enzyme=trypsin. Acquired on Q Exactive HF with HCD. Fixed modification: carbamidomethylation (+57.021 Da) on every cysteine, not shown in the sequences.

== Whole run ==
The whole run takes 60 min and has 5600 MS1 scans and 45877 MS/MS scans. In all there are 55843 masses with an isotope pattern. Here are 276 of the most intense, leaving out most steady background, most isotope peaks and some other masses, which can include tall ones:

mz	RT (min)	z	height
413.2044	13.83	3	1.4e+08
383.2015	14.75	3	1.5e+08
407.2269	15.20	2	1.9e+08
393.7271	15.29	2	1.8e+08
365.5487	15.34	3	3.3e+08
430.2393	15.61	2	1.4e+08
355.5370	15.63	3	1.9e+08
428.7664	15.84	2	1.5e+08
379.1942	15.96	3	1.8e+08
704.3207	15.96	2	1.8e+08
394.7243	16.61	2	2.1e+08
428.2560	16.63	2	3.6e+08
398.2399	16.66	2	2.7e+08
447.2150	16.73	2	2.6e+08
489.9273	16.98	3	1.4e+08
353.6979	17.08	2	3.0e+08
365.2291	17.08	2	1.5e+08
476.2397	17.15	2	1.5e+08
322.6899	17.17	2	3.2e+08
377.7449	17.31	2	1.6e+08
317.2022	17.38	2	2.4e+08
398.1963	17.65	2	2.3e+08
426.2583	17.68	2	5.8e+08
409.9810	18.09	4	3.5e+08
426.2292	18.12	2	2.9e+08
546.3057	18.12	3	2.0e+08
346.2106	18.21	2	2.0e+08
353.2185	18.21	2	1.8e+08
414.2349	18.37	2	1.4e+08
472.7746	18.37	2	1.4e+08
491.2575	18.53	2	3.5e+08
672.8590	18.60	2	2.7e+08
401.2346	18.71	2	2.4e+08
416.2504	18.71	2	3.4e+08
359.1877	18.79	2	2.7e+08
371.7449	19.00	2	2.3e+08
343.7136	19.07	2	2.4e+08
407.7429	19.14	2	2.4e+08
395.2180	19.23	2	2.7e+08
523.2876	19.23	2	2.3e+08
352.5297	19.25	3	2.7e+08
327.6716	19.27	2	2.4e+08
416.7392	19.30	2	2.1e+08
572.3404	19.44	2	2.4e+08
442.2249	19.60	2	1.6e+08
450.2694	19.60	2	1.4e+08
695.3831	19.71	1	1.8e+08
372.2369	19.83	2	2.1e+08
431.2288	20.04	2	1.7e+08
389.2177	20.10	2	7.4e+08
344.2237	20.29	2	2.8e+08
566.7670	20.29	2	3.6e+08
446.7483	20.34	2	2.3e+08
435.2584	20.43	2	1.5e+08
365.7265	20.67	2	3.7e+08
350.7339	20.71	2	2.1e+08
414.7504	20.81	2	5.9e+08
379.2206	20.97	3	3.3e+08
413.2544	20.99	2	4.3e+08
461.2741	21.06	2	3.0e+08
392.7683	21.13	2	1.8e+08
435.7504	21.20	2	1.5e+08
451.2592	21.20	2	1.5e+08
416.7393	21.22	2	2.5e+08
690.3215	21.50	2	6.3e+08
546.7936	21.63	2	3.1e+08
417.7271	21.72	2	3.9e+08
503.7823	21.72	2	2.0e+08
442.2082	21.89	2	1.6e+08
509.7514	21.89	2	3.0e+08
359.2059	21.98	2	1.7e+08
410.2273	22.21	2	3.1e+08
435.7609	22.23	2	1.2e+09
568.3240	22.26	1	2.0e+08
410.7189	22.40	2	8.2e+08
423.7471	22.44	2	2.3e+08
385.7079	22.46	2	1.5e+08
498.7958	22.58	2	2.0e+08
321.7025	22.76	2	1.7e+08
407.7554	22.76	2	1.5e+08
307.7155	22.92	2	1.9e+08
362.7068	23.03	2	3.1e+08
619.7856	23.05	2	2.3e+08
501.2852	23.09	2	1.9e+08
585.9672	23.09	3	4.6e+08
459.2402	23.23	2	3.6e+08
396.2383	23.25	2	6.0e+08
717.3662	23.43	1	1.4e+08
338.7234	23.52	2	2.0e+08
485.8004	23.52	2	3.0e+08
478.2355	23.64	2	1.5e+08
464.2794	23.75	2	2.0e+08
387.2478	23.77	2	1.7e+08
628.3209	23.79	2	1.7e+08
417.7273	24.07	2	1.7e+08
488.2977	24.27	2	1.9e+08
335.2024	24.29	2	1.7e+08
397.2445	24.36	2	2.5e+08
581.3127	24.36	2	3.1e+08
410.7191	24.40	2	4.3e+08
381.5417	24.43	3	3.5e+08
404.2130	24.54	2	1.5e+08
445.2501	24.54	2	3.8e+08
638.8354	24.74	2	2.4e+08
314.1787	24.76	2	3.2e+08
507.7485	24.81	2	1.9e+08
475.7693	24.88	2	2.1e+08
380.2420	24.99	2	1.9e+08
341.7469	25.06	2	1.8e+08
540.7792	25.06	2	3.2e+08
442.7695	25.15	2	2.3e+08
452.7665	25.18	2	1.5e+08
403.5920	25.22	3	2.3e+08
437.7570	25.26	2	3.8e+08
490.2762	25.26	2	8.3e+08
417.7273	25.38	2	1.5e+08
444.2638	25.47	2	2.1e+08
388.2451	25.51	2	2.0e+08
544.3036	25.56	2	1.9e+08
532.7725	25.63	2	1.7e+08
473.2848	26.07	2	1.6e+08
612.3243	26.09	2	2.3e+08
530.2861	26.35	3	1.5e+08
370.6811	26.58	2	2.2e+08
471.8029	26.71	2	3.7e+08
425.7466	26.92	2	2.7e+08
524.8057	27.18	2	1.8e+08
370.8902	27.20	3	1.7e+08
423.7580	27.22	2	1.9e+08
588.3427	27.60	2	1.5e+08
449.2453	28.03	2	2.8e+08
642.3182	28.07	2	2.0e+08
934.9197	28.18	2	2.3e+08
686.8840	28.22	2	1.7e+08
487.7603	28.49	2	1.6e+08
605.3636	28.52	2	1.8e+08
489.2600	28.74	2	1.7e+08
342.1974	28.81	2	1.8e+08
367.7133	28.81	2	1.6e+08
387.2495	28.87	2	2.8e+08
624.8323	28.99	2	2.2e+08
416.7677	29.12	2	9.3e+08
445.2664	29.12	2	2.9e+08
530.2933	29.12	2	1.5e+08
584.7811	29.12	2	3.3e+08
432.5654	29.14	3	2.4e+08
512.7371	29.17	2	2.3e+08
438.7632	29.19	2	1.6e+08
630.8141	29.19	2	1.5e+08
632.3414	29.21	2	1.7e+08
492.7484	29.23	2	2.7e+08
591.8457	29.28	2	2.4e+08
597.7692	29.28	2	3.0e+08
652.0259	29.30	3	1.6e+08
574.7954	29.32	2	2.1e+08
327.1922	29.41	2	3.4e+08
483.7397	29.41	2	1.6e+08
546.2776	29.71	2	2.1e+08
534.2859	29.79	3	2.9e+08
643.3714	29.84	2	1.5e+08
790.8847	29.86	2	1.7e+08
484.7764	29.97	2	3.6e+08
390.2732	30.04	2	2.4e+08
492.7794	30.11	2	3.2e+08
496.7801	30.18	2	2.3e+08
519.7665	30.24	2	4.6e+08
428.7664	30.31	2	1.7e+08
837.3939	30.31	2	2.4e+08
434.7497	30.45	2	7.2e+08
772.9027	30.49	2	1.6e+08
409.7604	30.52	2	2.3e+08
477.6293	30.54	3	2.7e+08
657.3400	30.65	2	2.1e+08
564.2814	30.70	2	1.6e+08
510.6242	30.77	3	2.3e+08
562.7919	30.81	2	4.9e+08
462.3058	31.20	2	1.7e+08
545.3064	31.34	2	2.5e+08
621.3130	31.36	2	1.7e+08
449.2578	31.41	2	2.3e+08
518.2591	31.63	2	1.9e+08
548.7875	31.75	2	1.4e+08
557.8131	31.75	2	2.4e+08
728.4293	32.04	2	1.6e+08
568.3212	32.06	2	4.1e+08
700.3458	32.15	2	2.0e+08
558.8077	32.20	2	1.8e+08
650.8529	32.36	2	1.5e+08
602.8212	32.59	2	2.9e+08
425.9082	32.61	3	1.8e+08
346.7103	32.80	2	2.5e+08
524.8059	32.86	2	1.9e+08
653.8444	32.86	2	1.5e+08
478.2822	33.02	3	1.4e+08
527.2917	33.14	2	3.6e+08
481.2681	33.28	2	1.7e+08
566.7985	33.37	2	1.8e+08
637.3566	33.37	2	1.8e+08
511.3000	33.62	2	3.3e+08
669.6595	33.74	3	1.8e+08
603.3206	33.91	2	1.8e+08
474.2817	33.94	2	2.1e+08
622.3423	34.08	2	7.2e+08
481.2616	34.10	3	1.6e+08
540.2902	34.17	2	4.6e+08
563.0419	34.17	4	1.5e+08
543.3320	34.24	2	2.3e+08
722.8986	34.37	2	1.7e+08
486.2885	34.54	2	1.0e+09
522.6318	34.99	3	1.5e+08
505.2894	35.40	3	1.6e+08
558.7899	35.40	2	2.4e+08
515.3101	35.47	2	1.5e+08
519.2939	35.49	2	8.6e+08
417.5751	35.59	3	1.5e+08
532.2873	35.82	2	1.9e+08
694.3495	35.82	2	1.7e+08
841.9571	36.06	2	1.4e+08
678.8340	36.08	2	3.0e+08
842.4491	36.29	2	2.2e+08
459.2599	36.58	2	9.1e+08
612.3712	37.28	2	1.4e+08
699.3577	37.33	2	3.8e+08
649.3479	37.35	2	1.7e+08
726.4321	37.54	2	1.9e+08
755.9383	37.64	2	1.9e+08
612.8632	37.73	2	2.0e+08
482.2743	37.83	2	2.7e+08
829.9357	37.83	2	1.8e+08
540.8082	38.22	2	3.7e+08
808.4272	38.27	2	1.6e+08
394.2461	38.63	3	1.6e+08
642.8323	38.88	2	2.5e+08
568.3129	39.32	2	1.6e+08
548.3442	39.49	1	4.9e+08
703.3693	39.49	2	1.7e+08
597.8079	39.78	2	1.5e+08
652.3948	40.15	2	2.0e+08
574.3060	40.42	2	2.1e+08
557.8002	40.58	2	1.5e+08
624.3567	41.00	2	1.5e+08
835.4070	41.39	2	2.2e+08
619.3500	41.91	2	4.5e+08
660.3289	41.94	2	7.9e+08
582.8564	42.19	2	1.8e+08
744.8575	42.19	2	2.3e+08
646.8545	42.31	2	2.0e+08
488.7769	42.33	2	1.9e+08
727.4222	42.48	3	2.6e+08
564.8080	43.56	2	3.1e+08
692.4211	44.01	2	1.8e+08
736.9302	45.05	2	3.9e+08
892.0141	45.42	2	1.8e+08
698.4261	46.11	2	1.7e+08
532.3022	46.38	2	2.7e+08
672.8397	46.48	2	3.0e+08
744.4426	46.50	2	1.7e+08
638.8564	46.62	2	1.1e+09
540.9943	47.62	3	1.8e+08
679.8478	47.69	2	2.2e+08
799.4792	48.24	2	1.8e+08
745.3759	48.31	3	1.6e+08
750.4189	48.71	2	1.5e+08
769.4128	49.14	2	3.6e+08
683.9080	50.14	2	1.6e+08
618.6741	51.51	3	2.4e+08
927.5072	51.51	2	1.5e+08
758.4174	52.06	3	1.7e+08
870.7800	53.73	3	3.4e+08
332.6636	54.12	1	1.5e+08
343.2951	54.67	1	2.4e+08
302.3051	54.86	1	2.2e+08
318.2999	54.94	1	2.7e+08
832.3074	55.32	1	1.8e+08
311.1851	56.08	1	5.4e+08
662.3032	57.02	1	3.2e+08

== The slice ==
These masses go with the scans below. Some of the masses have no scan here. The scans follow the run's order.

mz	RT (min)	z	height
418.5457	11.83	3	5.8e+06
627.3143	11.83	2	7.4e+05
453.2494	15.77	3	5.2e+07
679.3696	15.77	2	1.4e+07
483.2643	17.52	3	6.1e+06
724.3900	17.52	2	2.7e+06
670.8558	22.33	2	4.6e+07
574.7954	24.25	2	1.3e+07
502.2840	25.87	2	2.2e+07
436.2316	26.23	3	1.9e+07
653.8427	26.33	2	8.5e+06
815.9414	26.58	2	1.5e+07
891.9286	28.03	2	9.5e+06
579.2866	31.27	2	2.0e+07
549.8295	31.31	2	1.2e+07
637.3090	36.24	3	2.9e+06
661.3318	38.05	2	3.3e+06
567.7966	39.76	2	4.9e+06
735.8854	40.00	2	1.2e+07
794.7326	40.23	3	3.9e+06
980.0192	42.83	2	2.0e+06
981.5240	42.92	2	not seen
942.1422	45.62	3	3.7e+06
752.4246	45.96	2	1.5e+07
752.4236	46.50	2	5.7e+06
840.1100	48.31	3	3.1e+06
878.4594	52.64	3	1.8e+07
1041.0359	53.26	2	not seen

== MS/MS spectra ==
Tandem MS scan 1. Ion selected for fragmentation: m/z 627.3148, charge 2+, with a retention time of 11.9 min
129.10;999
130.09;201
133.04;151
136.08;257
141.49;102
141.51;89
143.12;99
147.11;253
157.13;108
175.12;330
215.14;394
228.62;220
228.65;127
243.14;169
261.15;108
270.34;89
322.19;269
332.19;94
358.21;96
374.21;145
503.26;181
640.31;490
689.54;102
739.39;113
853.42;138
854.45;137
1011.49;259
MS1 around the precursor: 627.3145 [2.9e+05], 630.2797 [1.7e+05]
Candidates, best first:
1. LEGTNVHEAQR (0.99)
Fragment ions: 640.31 y5+; 215.14 a2+; 175.12 y1+; 1011.49 y9+; 503.26 y4+; 243.14 b2+; 374.21 y3+; 853.42 y7+; 739.39 y6+

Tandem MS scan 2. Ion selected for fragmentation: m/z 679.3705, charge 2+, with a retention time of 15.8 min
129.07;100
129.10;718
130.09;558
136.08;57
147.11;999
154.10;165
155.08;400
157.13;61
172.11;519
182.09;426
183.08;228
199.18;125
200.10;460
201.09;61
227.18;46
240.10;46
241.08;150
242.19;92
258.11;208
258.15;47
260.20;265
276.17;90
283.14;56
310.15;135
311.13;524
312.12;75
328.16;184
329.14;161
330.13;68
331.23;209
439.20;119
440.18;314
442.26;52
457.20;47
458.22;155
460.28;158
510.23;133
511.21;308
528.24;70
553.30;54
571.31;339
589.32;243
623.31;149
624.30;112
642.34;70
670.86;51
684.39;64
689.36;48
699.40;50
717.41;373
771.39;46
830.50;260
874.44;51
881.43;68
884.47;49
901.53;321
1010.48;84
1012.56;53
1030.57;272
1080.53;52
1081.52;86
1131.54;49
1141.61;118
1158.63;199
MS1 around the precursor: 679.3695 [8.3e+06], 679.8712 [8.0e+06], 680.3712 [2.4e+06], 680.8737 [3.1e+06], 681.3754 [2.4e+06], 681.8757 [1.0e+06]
Candidates, best first:
1. QAQEAIKEEALK (0.99)
Fragment ions: 147.11 y1+; 129.10 y1-H2O+; 130.09 y1-NH3+; 311.13 b3-NH3+; 172.11 a2+; 200.10 b2+; 182.09 b2-H2O+; 717.41 y6+; 571.31 y5-H2O+; 901.53 y8+; 440.18 b4-NH3+; 511.21 b5-NH3+; 1030.57 y9+; 260.20 y2+; 830.50 y7+; 589.32 y5+; 183.08 b2-NH3+; 331.23 y3+; 258.11 int(QE); 1158.63 y10+; 328.16 b3+; 329.14 int(AQE); 460.28 y4+; 458.22 int(KEEA); 623.31 b6-H2O+; 310.15 b3-H2O+; 510.23 b5-H2O+; 439.20 b4-H2O+; 1141.61 y10-NH3+; 624.30 b6-NH3+; 242.19 y2-H2O+; 1081.52 b10-NH3+; 1010.48 b9-NH3+; 528.24 b5+; 881.43 b8-NH3+; 201.09 int(EA); 1012.56 y9-H2O+; 1080.53 b10-H2O+; 442.26 y4-H2O+; 670.86 parent-NH3++; 699.40 y6-H2O+; 258.15 int(KE); 457.20 b4+; 240.10 int(QE-H2O)

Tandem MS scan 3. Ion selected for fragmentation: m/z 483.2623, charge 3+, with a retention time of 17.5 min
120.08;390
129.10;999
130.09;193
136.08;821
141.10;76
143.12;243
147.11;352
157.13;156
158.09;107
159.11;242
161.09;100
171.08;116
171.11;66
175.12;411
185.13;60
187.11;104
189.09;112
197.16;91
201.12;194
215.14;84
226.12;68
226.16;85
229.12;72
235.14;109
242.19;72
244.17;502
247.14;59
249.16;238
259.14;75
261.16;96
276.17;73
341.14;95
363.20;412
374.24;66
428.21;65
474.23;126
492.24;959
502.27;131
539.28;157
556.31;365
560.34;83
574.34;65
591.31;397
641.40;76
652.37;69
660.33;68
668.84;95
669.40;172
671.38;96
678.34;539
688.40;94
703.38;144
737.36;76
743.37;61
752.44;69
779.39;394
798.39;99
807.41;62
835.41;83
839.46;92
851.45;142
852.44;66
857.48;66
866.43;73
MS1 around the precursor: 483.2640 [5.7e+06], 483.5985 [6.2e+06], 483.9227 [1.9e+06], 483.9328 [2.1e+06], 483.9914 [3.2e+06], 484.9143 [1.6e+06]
Candidates, best first:
1. KLEQGITSVESTR (0.99)
Fragment ions: 492.24 y4+; 678.34 y6+; 363.20 y3+; 175.12 y1+; 591.31 y5+; 779.39 y7+; 556.31 b5+; 669.40 b6+; 539.28 y10++; 474.23 y4-H2O+; 158.09 y1-NH3+; 839.46 b8-H2O+; 641.40 a6+; 259.14 y2-NH3+; 276.17 y2+; 242.19 b2+; 652.37 b6-NH3+; 752.44 b7-H2O+; 660.33 y6-H2O+; 857.48 b8+

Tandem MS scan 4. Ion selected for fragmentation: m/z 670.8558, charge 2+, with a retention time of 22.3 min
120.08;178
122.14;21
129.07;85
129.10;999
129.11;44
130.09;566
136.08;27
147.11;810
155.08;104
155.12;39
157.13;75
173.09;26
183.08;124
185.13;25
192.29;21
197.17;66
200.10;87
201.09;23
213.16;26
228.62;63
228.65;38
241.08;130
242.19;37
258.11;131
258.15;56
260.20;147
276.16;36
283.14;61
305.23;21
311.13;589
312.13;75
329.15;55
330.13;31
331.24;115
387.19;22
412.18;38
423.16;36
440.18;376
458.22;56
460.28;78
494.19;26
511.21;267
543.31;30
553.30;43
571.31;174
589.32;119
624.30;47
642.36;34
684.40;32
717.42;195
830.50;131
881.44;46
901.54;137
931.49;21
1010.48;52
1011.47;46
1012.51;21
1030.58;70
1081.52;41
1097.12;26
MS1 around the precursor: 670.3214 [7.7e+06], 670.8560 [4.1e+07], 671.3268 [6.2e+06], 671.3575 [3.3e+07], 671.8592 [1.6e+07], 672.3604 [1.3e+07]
Relative to scan 2, this peptide measures about 17.03 Da lighter. Recurring here: that scan's y2+, y3+, y4+, y5+, y6+, y7+, y8+ and y9+. Shifted by that mass: scan 2's b2+ to 183.08, b3+ to 311.13, b4+ to 440.18, b5+ to 511.21.
Candidates, best first:
1. (-17.03)-QAQEAIKEEALK (0.99)
Fragment ions: 129.10 y1-H2O+; 147.11 y1+; 311.13 b3+; 130.09 y1-NH3+; 440.18 b4+; 511.21 b5+; 717.42 y6+; 571.31 y5-H2O+; 260.20 y2+; 901.54 y8+; 258.11 int(QE); 830.50 y7+; 183.08 b2+; 589.32 y5+; 331.24 y3+; 155.08 a2+; 200.10 int(AQ); 460.28 y4+; 157.13 int(AI-CO); 1030.58 y9+; 283.14 a3+; 258.15 int(KE); 458.22 int(KEEA); 329.15 int(AQE); 1010.48 b9+; 624.30 b6+; 881.44 b8+; 1081.52 b10+; 412.18 a4+; 242.19 y2-H2O+; 423.16 b4-NH3+; 330.13 int(EEA); 173.09 int(EA-CO); 494.19 b5-NH3+; 185.13 int(AI); 201.09 int(EA); 387.19 int(KEE)

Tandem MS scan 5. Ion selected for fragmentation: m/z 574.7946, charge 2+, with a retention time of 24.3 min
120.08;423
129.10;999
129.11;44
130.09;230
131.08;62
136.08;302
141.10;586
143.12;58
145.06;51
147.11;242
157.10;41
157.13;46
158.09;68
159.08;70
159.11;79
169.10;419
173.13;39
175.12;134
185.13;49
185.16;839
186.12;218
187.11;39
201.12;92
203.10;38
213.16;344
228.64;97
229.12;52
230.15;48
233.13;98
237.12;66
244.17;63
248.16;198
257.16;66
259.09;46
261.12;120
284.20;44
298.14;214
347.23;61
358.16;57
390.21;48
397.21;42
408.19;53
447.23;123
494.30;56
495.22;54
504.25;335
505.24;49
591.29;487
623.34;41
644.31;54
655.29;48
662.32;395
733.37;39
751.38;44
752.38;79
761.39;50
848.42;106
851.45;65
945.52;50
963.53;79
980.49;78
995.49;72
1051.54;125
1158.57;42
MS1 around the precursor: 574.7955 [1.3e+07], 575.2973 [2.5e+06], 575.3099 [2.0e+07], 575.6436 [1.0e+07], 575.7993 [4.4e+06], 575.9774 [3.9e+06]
Candidates, best first:
1. PAEVEEFVTK (0.99)
Fragment ions: 129.10 y1-H2O+; 141.10 a2+; 120.08 F immonium; 169.10 b2+; 147.11 y1+; 130.09 y1-NH3+; 298.14 b3+; 248.16 y2+; 1051.54 y9+; 752.38 y6+; 980.49 y8+; 851.45 y7+; 347.23 y3+; 358.16 int(EVE); 494.30 y4+; 655.29 b6+; 230.15 y2-H2O+; 397.21 b4+; 623.34 y5+

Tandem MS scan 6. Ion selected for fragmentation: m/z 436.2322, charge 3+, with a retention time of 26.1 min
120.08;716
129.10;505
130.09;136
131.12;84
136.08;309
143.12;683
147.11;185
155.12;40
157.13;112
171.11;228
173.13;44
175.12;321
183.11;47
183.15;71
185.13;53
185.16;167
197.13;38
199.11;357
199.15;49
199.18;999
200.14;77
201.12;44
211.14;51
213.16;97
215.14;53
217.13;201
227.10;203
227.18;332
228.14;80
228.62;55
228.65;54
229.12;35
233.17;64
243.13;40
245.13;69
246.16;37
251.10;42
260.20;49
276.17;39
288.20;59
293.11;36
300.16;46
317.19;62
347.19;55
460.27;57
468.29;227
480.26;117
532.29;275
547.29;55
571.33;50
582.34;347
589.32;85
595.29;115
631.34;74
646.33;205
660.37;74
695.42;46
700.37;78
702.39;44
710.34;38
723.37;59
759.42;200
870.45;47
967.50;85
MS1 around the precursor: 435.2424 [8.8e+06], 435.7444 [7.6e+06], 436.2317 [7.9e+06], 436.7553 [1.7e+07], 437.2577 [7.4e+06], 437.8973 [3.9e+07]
Candidates, best first:
1. LPEPFKDYAAR (0.99)
Fragment ions: 120.08 F immonium; 175.12 y1+; 136.08 Y immonium; 480.26 y4+; 595.29 y5+; 967.50 y8+; 183.15 a2+; 317.19 y3+; 723.37 y6+; 211.14 b2+; 870.45 y7+; 246.16 y2+

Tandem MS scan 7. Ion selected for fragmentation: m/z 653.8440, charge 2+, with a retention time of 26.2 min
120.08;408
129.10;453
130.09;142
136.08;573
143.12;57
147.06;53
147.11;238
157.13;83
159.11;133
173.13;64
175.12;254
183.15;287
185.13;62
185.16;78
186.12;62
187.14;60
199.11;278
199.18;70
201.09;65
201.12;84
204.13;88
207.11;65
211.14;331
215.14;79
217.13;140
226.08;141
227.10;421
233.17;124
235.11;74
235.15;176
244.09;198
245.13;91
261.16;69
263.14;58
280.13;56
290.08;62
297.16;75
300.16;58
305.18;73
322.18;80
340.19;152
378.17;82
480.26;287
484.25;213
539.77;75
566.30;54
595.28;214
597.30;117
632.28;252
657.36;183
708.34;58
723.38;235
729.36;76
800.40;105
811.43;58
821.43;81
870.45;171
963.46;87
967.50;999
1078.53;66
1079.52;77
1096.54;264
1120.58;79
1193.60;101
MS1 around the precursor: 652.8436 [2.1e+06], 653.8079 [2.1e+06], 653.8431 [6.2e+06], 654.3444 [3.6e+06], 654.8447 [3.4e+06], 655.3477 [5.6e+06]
The same neutral mass as scan 6, at another charge and at about the same time. Shared peaks include that scan's b2+, y1+, y4+, y5+, y6+, y7+ and y8+.
Candidates, best first:
1. LPEPFKDYAAR (0.99)
Fragment ions: 967.50 y8+; 136.08 Y immonium; 227.10 int(PE); 120.08 F immonium; 211.14 b2+; 183.15 a2+; 480.26 y4+; 199.11 int(PE-CO); 1096.54 y9+; 175.12 y1+; 723.38 y6+; 595.28 y5+; 484.25 y8++; 870.45 y7+; 340.19 b3+; 217.13 int(PF-CO); 597.30 y10++; 1193.60 y10+; 245.13 int(PF); 322.18 b3-H2O+; 1079.52 y9-NH3+; 539.77 y9-H2O++; 235.11 int(YA); 1078.53 y9-H2O+; 207.11 int(YA-CO); 566.30 b5-H2O+

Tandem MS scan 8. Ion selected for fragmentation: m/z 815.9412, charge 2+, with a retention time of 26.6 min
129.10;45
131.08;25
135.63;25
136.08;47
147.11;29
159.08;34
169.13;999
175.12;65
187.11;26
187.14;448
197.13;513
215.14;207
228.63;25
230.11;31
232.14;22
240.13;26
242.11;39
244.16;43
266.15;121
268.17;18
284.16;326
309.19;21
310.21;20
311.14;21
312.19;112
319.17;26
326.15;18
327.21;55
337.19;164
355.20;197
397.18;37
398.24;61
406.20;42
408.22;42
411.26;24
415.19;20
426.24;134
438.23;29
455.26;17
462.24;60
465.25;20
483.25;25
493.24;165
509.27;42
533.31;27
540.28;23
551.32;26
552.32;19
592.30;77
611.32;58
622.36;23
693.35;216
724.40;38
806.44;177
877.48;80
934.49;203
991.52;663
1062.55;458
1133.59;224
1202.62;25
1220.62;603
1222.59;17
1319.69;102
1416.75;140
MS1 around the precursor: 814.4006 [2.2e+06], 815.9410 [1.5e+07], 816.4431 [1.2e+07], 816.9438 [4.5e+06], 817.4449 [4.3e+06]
Candidates, best first:
1. TLPVSAAGGAITVSSSGR (0.99)
Fragment ions: 991.52 y11+; 1220.62 y14+; 197.13 b2-H2O+; 1062.55 y12+; 187.14 a2+; 284.16 int(PVS); 1133.59 y13+; 693.35 y7+; 215.14 b2+; 934.49 y10+; 355.20 int(PVSA); 806.44 y8+; 493.24 y5+; 1416.75 y16+; 426.24 int(PVSAA); 266.15 int(PVS-H2O); 312.19 b3+; 1319.69 y15+; 877.48 y9+; 592.30 y6+; 175.12 y1+; 406.20 y4+; 159.08 int(SA); 230.11 int(SAA); 319.17 y3+; 187.11 int(VS); 551.32 b6-H2O+; 131.08 int(SA-CO); 483.25 int(PVSAAG); 411.26 b4+; 622.36 b7-H2O+; 232.14 y2+; 310.21 int(LPV)

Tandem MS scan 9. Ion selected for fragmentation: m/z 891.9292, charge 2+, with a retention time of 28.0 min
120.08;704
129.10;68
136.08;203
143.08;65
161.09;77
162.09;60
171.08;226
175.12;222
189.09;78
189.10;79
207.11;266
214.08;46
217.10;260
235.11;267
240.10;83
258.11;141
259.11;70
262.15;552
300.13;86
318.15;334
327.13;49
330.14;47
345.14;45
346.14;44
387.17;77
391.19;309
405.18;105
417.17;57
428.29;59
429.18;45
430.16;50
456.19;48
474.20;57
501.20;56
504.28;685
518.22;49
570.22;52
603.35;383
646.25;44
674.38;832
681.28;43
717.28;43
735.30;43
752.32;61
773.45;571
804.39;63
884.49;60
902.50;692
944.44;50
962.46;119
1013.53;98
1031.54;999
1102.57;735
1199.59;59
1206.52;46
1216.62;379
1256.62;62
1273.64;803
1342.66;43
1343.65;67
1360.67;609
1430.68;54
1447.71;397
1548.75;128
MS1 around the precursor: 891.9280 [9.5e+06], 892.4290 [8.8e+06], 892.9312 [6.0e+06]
Candidates, best first:
1. FSTSSGNAEEVAVLESR (0.99)
Fragment ions: 1031.54 y9+; 674.38 y6+; 1273.64 y12+; 1102.57 y10+; 120.08 F immonium; 902.50 y8+; 504.28 y4+; 1360.67 y13+; 773.45 y7+; 262.15 y2+; 1447.71 y14+; 603.35 y5+; 1216.62 y11+; 318.15 b3-H2O+; 391.19 y3+; 235.11 b2+; 207.11 a2+; 217.10 b2-H2O+; 171.08 int(ST-H2O); 175.12 y1+; 1548.75 y15+; 405.18 b4-H2O+; 1013.53 y9-H2O+; 189.09 int(ST); 161.09 int(ST-CO); 259.11 int(SGN); 1343.65 y13-NH3+; 1256.62 y12-NH3+; 752.32 b8+; 884.49 y8-H2O+; 1199.59 y11-NH3+; 1430.68 y14-NH3+; 346.14 int(SSGN); 735.30 b8-NH3+; 1342.66 y13-H2O+

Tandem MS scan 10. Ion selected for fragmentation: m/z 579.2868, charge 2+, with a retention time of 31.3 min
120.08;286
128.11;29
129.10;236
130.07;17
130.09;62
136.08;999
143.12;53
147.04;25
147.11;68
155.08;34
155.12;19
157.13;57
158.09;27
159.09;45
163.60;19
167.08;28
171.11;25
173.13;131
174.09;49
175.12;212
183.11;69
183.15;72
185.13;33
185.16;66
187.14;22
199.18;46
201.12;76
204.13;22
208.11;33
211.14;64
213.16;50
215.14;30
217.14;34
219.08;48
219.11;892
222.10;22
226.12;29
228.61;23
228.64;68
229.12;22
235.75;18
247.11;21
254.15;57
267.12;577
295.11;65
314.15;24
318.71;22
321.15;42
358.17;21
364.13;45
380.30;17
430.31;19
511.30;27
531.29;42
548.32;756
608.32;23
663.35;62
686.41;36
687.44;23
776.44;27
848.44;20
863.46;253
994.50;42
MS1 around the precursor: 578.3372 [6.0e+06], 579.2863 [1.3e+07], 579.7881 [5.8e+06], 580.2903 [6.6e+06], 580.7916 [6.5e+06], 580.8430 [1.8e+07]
Candidates, best first:
1. YMSLDPIYR (0.99)
Fragment ions: 136.08 Y immonium; 548.32 y4+; 267.12 a2+; 863.46 y7+; 175.12 y1+; 173.13 int(SL-CO); 201.12 int(SL); 183.15 int(PI-CO); 183.11 int(SL-H2O); 295.11 b2+; 211.14 int(PI); 663.35 y5+; 364.13 b3-H2O+; 531.29 y4-NH3+; 321.15 y2-NH3+; 994.50 y8+; 158.09 y1-NH3+; 776.44 y6+; 229.12 int(LD)

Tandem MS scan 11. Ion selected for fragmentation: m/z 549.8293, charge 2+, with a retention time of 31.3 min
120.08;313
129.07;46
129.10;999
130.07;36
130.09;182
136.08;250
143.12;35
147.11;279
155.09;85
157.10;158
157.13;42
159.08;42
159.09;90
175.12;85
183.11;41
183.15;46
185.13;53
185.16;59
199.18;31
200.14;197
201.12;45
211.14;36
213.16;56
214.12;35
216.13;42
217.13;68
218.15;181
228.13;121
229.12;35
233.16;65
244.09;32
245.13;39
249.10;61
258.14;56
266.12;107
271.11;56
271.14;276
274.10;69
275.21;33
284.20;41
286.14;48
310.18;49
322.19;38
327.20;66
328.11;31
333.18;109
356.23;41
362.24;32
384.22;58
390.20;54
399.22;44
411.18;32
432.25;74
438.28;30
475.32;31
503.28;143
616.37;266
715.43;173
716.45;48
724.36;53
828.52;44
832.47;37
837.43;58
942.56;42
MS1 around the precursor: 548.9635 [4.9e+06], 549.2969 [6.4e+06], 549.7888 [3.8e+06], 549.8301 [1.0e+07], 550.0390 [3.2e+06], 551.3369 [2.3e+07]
Candidates, best first:
1. GVNLVLAVDAK (0.99)
Fragment ions: 129.10 a2+; 147.11 y1+; 271.14 b3+; 616.37 y6+; 200.14 y2-H2O+; 130.09 y1-NH3+; 218.15 y2+; 715.43 y7+; 157.10 b2+; 503.28 y5+; 228.13 int(NL); 333.18 y3+; 432.25 y4+; 327.20 int(VNL); 185.16 int(LV-CO); 384.22 b4+; 213.16 int(LV); 185.13 int(LA); 286.14 int(AVD); 201.12 y2-NH3+; 399.22 int(LAVD); 828.52 y8+; 157.13 int(LA-CO); 942.56 y9+; 284.20 int(VLA); 356.23 a4+; 214.12 int(VN)

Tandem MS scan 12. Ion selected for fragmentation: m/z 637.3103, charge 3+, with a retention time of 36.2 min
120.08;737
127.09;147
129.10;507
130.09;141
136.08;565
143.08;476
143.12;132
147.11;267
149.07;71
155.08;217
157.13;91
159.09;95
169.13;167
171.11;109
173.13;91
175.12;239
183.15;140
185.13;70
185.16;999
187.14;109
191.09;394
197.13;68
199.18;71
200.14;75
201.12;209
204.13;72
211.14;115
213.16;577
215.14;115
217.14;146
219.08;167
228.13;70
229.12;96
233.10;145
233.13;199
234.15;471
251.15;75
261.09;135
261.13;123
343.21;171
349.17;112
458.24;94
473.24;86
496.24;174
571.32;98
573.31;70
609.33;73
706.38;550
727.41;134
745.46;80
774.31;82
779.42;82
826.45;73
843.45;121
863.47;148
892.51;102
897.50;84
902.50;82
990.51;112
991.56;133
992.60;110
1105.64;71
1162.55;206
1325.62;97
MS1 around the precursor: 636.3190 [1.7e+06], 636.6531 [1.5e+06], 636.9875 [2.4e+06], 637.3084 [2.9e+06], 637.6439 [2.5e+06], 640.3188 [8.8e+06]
Candidates, best first:
1. VLMSGPYGDFHPIFN(+0.98)SK (0.99)
Fragment ions: 185.16 a2+; 120.08 F immonium; 213.16 b2+; 136.08 Y immonium; 706.38 y6+; 129.10 y1-H2O+; 234.15 y2+; 191.09 int(MS-CO); 147.11 y1+; 155.08 int(GP); 1162.55 y10+; 233.13 int(PY-CO); 496.24 y4+; 219.08 int(MS); 127.09 int(GP-CO); 130.09 y1-NH3+; 183.15 int(PI-CO); 261.13 int(PY); 211.14 int(PI); 990.51 y8+; 349.17 y3+; 1325.62 y11+; 473.24 int(PIFN(+0.98)); 609.33 y5+

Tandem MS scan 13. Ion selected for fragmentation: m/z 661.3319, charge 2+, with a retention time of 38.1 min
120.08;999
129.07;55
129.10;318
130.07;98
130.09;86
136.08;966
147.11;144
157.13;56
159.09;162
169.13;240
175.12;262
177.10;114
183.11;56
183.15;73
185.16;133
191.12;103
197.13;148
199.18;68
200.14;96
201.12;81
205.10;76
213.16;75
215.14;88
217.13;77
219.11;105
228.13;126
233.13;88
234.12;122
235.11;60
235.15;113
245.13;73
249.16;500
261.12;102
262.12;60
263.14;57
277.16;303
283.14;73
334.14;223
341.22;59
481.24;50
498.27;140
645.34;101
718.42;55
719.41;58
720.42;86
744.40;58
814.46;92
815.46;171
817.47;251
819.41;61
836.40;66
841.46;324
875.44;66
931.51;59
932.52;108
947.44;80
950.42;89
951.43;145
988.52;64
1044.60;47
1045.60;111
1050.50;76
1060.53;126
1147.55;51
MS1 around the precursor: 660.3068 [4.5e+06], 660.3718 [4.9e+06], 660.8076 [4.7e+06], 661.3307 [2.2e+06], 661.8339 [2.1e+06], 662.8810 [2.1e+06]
Candidates, best first:
1. FADFPVFPPER (0.99)
Fragment ions: 120.08 F immonium; 841.46 y7+; 175.12 y1+; 334.14 b3+; 498.27 y4+; 219.11 b2+; 191.12 a2+; 645.34 y5+; 988.52 y8+; 744.40 y6+; 1147.55 b10+; 481.24 y4-NH3+

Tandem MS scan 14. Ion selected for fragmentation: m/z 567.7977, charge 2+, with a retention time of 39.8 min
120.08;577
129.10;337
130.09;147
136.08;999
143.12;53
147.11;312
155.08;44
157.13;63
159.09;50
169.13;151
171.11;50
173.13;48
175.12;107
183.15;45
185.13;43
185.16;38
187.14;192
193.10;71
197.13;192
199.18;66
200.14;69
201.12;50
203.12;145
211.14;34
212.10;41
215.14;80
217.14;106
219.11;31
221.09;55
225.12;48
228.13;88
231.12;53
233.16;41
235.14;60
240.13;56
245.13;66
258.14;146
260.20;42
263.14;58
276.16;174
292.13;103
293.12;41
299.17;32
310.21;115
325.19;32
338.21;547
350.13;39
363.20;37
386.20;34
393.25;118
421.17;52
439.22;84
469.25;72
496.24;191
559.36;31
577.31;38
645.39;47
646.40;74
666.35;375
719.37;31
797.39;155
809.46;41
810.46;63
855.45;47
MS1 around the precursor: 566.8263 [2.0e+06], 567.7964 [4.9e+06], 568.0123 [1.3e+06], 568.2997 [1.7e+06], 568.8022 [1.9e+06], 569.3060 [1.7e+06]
Candidates, best first:
1. (-17.03)-QLLMVAGYEK (0.95)
Fragment ions: 136.08 Y immonium; 338.21 b3+; 666.35 y6+; 129.10 y1-H2O+; 147.11 y1+; 197.13 a2+; 496.24 y4+; 276.16 y2+; 797.39 y7+; 130.09 y1-NH3+; 258.14 y2-H2O+; 203.12 int(MV-CO); 310.21 a3+; 217.14 int(LM-CO); 292.13 int(AGY); 228.13 int(VAG); 439.22 y3+; 469.25 b4+; 193.10 int(GY-CO); 245.13 int(LM); 221.09 int(GY); 231.12 int(MV); 143.12 int(VA-CO); 421.17 int(AGYE); 171.11 int(VA); 225.12 b2+; 293.12 int(YE); 350.13 int(GYE)

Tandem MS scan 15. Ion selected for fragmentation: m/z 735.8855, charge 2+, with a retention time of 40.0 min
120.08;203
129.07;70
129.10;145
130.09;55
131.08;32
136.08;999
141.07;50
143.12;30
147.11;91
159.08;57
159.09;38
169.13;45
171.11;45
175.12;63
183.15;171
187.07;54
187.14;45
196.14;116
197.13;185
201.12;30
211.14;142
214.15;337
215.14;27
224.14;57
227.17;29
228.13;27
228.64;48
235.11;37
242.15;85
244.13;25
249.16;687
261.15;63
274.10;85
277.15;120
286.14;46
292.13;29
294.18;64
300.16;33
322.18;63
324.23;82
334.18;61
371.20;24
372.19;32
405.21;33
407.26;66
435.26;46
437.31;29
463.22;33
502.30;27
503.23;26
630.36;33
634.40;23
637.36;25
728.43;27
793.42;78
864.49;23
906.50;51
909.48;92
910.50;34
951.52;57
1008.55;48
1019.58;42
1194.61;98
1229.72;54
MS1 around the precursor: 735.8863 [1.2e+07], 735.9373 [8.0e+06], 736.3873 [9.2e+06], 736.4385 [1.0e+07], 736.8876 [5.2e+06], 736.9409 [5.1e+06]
Candidates, best first:
1. YIGEVGSMNILFK (0.99)
Fragment ions: 136.08 Y immonium; 249.16 a2+; 120.08 F immonium; 129.10 y1-H2O+; 277.15 b2+; 1194.61 y11+; 909.48 y8+; 147.11 y1+; 407.26 y3+; 294.18 y2+; 334.18 b3+; 159.08 int(GE-CO); 130.09 y1-NH3+; 187.07 int(GE); 1008.55 y9+; 286.14 int(GEV); 171.11 int(IG); 463.22 b4+; 300.16 int(IGE); 143.12 int(IG-CO); 227.17 int(IL); 228.13 int(NI); 244.13 int(VGS); 634.40 y5+
Likely interfering peptide: QLPLLLYQIQNK, charge 2, m/z 735.94; its peaks: 242.15 b2+; 261.15 y2+; 502.30 y4+; 630.36 y5+; 793.42 y6+; 906.50 y7+; 1019.58 y8+; 1229.72 y10+

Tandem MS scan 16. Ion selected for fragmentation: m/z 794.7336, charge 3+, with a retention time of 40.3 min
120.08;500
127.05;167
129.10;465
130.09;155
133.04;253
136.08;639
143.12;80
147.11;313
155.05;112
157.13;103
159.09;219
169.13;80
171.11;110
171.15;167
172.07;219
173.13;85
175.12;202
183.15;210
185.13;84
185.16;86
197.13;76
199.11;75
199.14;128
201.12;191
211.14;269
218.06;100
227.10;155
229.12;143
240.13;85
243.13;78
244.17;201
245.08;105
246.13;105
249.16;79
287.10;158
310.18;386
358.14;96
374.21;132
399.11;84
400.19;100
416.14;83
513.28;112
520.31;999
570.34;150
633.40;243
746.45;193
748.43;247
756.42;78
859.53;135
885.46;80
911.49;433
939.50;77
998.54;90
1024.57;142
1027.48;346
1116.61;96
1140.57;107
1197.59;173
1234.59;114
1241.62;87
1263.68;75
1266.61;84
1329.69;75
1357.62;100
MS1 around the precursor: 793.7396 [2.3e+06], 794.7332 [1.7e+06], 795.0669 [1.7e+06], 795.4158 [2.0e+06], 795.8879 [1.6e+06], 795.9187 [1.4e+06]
Candidates, best first:
1. GNDEVIRQDLGCLYDIPLYK with an M+1 precursor (0.99)
Fragment ions: 520.31 y4+; 136.08 Y immonium; 129.10 y1-H2O+; 911.49 y7+; 310.18 y2+; 1027.48 b9+; 147.11 y1+; 211.14 int(IP); 133.04 C(cam) immonium; 748.43 y6+; 633.40 y5+; 172.07 b2+; 183.15 int(IP-CO); 201.12 int(EV-CO); 1197.59 b11+; 287.10 b3+; 130.09 y1-NH3+; 229.12 int(EV); 1024.57 y8+; 155.05 b2-NH3+; 513.28 int(IRQD); 171.11 int(LG); 1140.57 b10+; 245.08 int(DE); 218.06 int(GC); 1357.62 b12+; 400.19 int(RQD); 1241.62 y10+; 399.11 b4-NH3+; 416.14 b4+; 143.12 int(LG-CO)

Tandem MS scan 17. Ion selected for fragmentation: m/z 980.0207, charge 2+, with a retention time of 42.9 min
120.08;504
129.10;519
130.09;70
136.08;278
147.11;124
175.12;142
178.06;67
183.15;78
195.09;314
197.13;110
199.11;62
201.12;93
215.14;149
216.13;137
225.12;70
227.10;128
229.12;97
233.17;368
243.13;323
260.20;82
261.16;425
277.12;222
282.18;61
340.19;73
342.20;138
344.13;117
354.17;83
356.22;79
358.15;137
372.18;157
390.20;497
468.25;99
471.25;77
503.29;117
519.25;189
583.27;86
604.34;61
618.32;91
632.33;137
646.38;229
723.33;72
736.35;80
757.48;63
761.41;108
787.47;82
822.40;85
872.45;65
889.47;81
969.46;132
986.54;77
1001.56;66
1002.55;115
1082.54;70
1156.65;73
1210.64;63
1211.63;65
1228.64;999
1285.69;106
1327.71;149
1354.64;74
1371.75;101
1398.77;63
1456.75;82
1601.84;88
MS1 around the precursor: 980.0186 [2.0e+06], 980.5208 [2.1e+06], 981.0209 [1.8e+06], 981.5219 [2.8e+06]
Candidates, best first:
1. LFELEVPEIQDGTVEIK (0.99)
Fragment ions: 1228.64 y11+; 129.10 y1-H2O+; 120.08 F immonium; 390.20 b3+; 261.16 b2+; 233.17 a2+; 243.13 int(EL); 646.38 y6+; 277.12 int(FE); 519.25 int(FELE); 372.18 int(ELE); 1327.71 y12+; 215.14 int(EL-CO); 342.20 int(LEV); 632.33 b5+; 227.10 int(PE); 147.11 y1+; 503.29 b4+; 1002.55 y9+; 197.13 int(VP); 761.41 y7+; 468.25 int(PEIQ); 229.12 int(EV); 201.12 int(TV); 583.27 int(PEIQD); 354.17 int(ELE-H2O); 260.20 y2+; 1456.75 y13+; 889.47 y8+; 340.19 int(PEI); 130.09 y1-NH3+; 225.12 int(EL-H2O); 872.45 y8-NH3+; 1211.63 y11-H2O+ isotope; 1210.64 y11-H2O+; 199.11 int(PE-CO)
Likely interfering peptide: GHYTEGAELVDSVLDVVR, charge 2, m/z 979.99; its peaks: 175.12 y1+; 195.09 b2+; 358.15 b3+; 787.47 y7+; 1001.56 y9+; 1371.75 y13+; 1601.84 y15+

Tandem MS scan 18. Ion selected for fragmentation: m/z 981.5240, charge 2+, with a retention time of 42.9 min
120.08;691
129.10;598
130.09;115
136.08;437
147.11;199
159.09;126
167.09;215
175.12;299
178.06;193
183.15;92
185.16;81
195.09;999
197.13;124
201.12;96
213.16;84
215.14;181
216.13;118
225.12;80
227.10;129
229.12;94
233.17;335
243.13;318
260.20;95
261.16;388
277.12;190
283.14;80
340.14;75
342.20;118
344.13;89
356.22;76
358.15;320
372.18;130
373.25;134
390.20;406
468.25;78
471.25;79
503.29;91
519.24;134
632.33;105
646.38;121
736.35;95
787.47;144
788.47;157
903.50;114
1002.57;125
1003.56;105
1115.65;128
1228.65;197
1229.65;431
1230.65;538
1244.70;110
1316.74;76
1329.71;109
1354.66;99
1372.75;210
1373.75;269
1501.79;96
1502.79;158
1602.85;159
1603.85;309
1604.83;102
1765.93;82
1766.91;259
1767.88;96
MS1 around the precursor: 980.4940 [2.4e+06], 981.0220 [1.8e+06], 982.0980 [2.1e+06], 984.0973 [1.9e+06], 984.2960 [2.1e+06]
Candidates, best first:
1. LFELEVPEIQDGTVEIK with an M+3 precursor (0.99)
Fragment ions: 120.08 F immonium; 129.10 y1-H2O+; 1230.65 y11+ 2nd isotope; 1229.65 y11+ isotope; 390.20 b3+; 261.16 b2+; 233.17 a2+; 147.11 y1+; 1228.65 y11+; 519.24 int(FELE); 372.18 int(ELE); 646.38 y6+; 342.20 int(LEV); 130.09 y1-NH3+; 632.33 b5+; 260.20 y2+; 503.29 b4+; 468.25 int(PEIQ)

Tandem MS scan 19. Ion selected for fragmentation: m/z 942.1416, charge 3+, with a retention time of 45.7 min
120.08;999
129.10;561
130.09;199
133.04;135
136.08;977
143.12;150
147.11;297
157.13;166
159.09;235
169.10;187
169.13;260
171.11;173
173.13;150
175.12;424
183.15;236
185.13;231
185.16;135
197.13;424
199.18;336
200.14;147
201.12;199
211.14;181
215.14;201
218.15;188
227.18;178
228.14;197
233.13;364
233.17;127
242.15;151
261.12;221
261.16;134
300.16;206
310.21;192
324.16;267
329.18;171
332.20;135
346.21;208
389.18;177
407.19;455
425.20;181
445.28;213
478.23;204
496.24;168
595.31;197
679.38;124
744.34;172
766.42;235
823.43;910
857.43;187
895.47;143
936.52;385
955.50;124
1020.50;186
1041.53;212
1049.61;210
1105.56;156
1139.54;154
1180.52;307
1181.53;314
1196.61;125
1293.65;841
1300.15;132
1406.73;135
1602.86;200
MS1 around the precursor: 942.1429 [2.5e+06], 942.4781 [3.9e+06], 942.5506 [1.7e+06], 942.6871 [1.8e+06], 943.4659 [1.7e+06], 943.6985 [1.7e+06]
Candidates, best first: no reliable match

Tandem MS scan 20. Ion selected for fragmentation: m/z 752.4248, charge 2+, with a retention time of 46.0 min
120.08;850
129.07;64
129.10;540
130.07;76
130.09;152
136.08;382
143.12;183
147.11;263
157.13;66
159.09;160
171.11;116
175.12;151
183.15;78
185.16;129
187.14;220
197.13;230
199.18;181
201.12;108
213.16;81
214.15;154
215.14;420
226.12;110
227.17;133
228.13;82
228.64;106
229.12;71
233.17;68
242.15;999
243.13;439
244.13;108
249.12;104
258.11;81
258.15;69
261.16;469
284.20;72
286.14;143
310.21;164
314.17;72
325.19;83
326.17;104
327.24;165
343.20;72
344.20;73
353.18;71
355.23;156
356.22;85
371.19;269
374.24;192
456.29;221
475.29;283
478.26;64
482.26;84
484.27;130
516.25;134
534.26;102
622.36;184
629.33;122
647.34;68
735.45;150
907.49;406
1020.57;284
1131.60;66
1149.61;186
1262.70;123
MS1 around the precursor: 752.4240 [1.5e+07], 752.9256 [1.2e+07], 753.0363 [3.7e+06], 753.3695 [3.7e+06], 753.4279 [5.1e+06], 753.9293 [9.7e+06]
Candidates, best first:
1. AGILEIGDIFTINK (0.99)
Fragment ions: 242.15 b3+; 120.08 F immonium; 129.10 y1-H2O+; 261.16 y2+; 243.13 int(LE); 215.14 int(TI); 907.49 y8+; 1020.57 y9+; 475.29 y4+; 147.11 y1+; 197.13 int(TI-H2O); 187.14 int(TI-CO); 374.24 y3+; 1149.61 y10+; 622.36 y5+; 143.12 int(GI-CO); 199.18 int(IL-CO); 327.24 a4+; 355.23 b4+; 214.15 a3+; 130.09 y1-NH3+; 735.45 y6+; 286.14 int(IGD); 227.17 int(IL); 484.27 b5+; 1262.70 y11+; 171.11 int(GI); 244.13 y2-NH3+; 201.12 int(DI-CO); 249.12 int(FT); 356.22 int(ILE); 228.13 int(IN); 284.20 int(GIL); 229.12 int(DI); 1131.60 y10-H2O+; 129.07 b2+

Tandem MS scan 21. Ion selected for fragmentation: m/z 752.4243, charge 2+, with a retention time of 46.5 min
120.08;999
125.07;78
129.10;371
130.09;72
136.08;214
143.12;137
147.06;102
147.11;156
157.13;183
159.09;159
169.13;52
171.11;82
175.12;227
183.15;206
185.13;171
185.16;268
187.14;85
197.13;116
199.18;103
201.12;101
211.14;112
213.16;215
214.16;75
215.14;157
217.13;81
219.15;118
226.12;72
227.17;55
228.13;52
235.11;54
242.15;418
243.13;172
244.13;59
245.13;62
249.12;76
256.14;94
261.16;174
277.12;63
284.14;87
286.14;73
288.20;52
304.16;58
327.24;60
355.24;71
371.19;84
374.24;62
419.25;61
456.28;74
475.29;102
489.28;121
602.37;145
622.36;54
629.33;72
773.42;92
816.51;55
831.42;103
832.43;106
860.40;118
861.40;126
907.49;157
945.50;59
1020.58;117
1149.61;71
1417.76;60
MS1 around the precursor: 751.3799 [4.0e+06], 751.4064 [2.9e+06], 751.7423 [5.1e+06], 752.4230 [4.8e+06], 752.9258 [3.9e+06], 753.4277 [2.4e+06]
The same precursor as scan 20. Recurring here: scan 20's y1+, y2+, y3+, y4+, y5+, y8+, y9+ and y10+.
Candidates, best first:
1. AGILEIGDIFTINK (0.99)
Fragment ions: 120.08 F immonium; 242.15 b3+; 129.10 y1-H2O+; 261.16 y2+; 907.49 y8+; 147.11 y1+; 1020.58 y9+; 475.29 y4+; 214.16 a3+; 286.14 int(IGD); 130.09 y1-NH3+; 355.24 b4+; 1149.61 y10+; 374.24 y3+; 327.24 a4+; 244.13 y2-NH3+; 622.36 y5+

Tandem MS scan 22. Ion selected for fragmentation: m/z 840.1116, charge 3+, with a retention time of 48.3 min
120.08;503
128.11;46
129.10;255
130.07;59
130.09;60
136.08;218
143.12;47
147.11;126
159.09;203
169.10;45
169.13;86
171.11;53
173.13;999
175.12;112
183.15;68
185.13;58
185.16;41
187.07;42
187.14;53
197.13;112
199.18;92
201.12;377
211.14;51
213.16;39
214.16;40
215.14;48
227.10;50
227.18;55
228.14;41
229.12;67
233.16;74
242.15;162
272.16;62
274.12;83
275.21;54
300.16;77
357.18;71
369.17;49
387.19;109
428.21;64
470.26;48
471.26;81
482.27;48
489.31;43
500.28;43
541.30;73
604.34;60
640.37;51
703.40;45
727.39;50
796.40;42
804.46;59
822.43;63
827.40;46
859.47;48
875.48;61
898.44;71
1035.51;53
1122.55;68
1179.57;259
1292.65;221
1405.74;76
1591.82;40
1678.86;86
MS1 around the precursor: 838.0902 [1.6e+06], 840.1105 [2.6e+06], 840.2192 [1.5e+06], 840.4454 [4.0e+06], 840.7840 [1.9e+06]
Candidates, best first:
1. SIADLQLVSWILGSCATVDDVKK (0.99)
Fragment ions: 173.13 a2+; 201.12 b2+; 1179.57 y11+; 129.10 y1-H2O+; 1292.65 y12+; 159.09 W immonium; 242.15 int(LQ); 147.11 y1+; 387.19 b4+; 199.18 int(IL-CO); 1678.86 y15+; 274.12 int(SW); 300.16 int(IAD); 1405.74 y13+; 357.18 int(DLQ); 1122.55 y10+; 229.12 int(DL); 428.21 int(ADLQ); 272.16 b3+; 875.48 y8+; 604.34 y5+; 130.09 y1-NH3+; 804.46 y7+; 185.13 int(IA); 227.18 int(IL); 275.21 y2+; 1035.51 y9+; 171.11 int(LG); 369.17 b4-H2O+; 482.27 b5-H2O+; 470.26 int(DLQL); 143.12 int(LG-CO); 703.40 y6+; 489.31 y4+; 500.28 int(SWIL); 187.07 int(AD); 796.40 y14++; 185.16 int(LV-CO); 1591.82 y14+; 214.16 int(LQ-CO); 213.16 int(LV)

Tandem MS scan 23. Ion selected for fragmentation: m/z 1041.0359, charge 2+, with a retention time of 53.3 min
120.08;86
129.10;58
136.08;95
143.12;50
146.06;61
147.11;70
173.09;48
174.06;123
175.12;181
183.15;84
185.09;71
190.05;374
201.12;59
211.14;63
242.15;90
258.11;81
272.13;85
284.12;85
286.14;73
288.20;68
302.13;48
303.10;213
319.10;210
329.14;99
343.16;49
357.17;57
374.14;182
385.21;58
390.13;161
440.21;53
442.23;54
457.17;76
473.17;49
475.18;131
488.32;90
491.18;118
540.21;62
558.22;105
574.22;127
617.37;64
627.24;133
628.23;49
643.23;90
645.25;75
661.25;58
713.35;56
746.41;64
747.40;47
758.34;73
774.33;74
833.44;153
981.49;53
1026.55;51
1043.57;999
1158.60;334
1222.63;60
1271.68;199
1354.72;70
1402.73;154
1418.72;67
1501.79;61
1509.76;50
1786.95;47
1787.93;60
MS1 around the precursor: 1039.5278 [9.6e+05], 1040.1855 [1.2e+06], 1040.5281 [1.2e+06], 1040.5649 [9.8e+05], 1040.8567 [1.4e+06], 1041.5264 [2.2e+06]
Candidates, best first:
1. IQDTLGMVLQYAEDVLSGK with an M+1 precursor (0.90)
Fragment ions: 136.08 Y immonium; 242.15 b2+; 147.11 y1+; 1222.63 y11+; 129.10 y1-H2O+; 981.49 y9+; 440.21 b4-H2O+; 1509.76 y14+

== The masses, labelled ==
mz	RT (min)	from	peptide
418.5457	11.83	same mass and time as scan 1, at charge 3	LEGTNVHEAQR
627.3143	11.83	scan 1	LEGTNVHEAQR
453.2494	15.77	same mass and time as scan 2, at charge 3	QAQEAIKEEALK
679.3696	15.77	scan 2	QAQEAIKEEALK
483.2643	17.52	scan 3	KLEQGITSVESTR
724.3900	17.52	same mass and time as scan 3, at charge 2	KLEQGITSVESTR
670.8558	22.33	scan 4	(-17.03)-QAQEAIKEEALK
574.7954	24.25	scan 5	PAEVEEFVTK
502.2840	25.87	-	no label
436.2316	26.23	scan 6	LPEPFKDYAAR
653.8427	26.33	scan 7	LPEPFKDYAAR
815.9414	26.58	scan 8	TLPVSAAGGAITVSSSGR
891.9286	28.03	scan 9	FSTSSGNAEEVAVLESR
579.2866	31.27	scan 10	YMSLDPIYR
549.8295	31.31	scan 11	GVNLVLAVDAK
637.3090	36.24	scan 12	VLMSGPYGDFHPIFN(+0.98)SK
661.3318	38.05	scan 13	FADFPVFPPER
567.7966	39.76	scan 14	(-17.03)-QLLMVAGYEK
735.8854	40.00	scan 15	YIGEVGSMNILFK
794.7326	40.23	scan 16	GNDEVIRQDLGCLYDIPLYK with an M+1 precursor
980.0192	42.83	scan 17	LFELEVPEIQDGTVEIK
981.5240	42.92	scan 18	LFELEVPEIQDGTVEIK with an M+3 precursor
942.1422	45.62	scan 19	no label
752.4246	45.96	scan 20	AGILEIGDIFTINK
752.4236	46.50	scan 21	AGILEIGDIFTINK
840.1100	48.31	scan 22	SIADLQLVSWILGSCATVDDVKK
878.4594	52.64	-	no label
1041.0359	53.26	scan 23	IQDTLGMVLQYAEDVLSGK with an M+1 precursor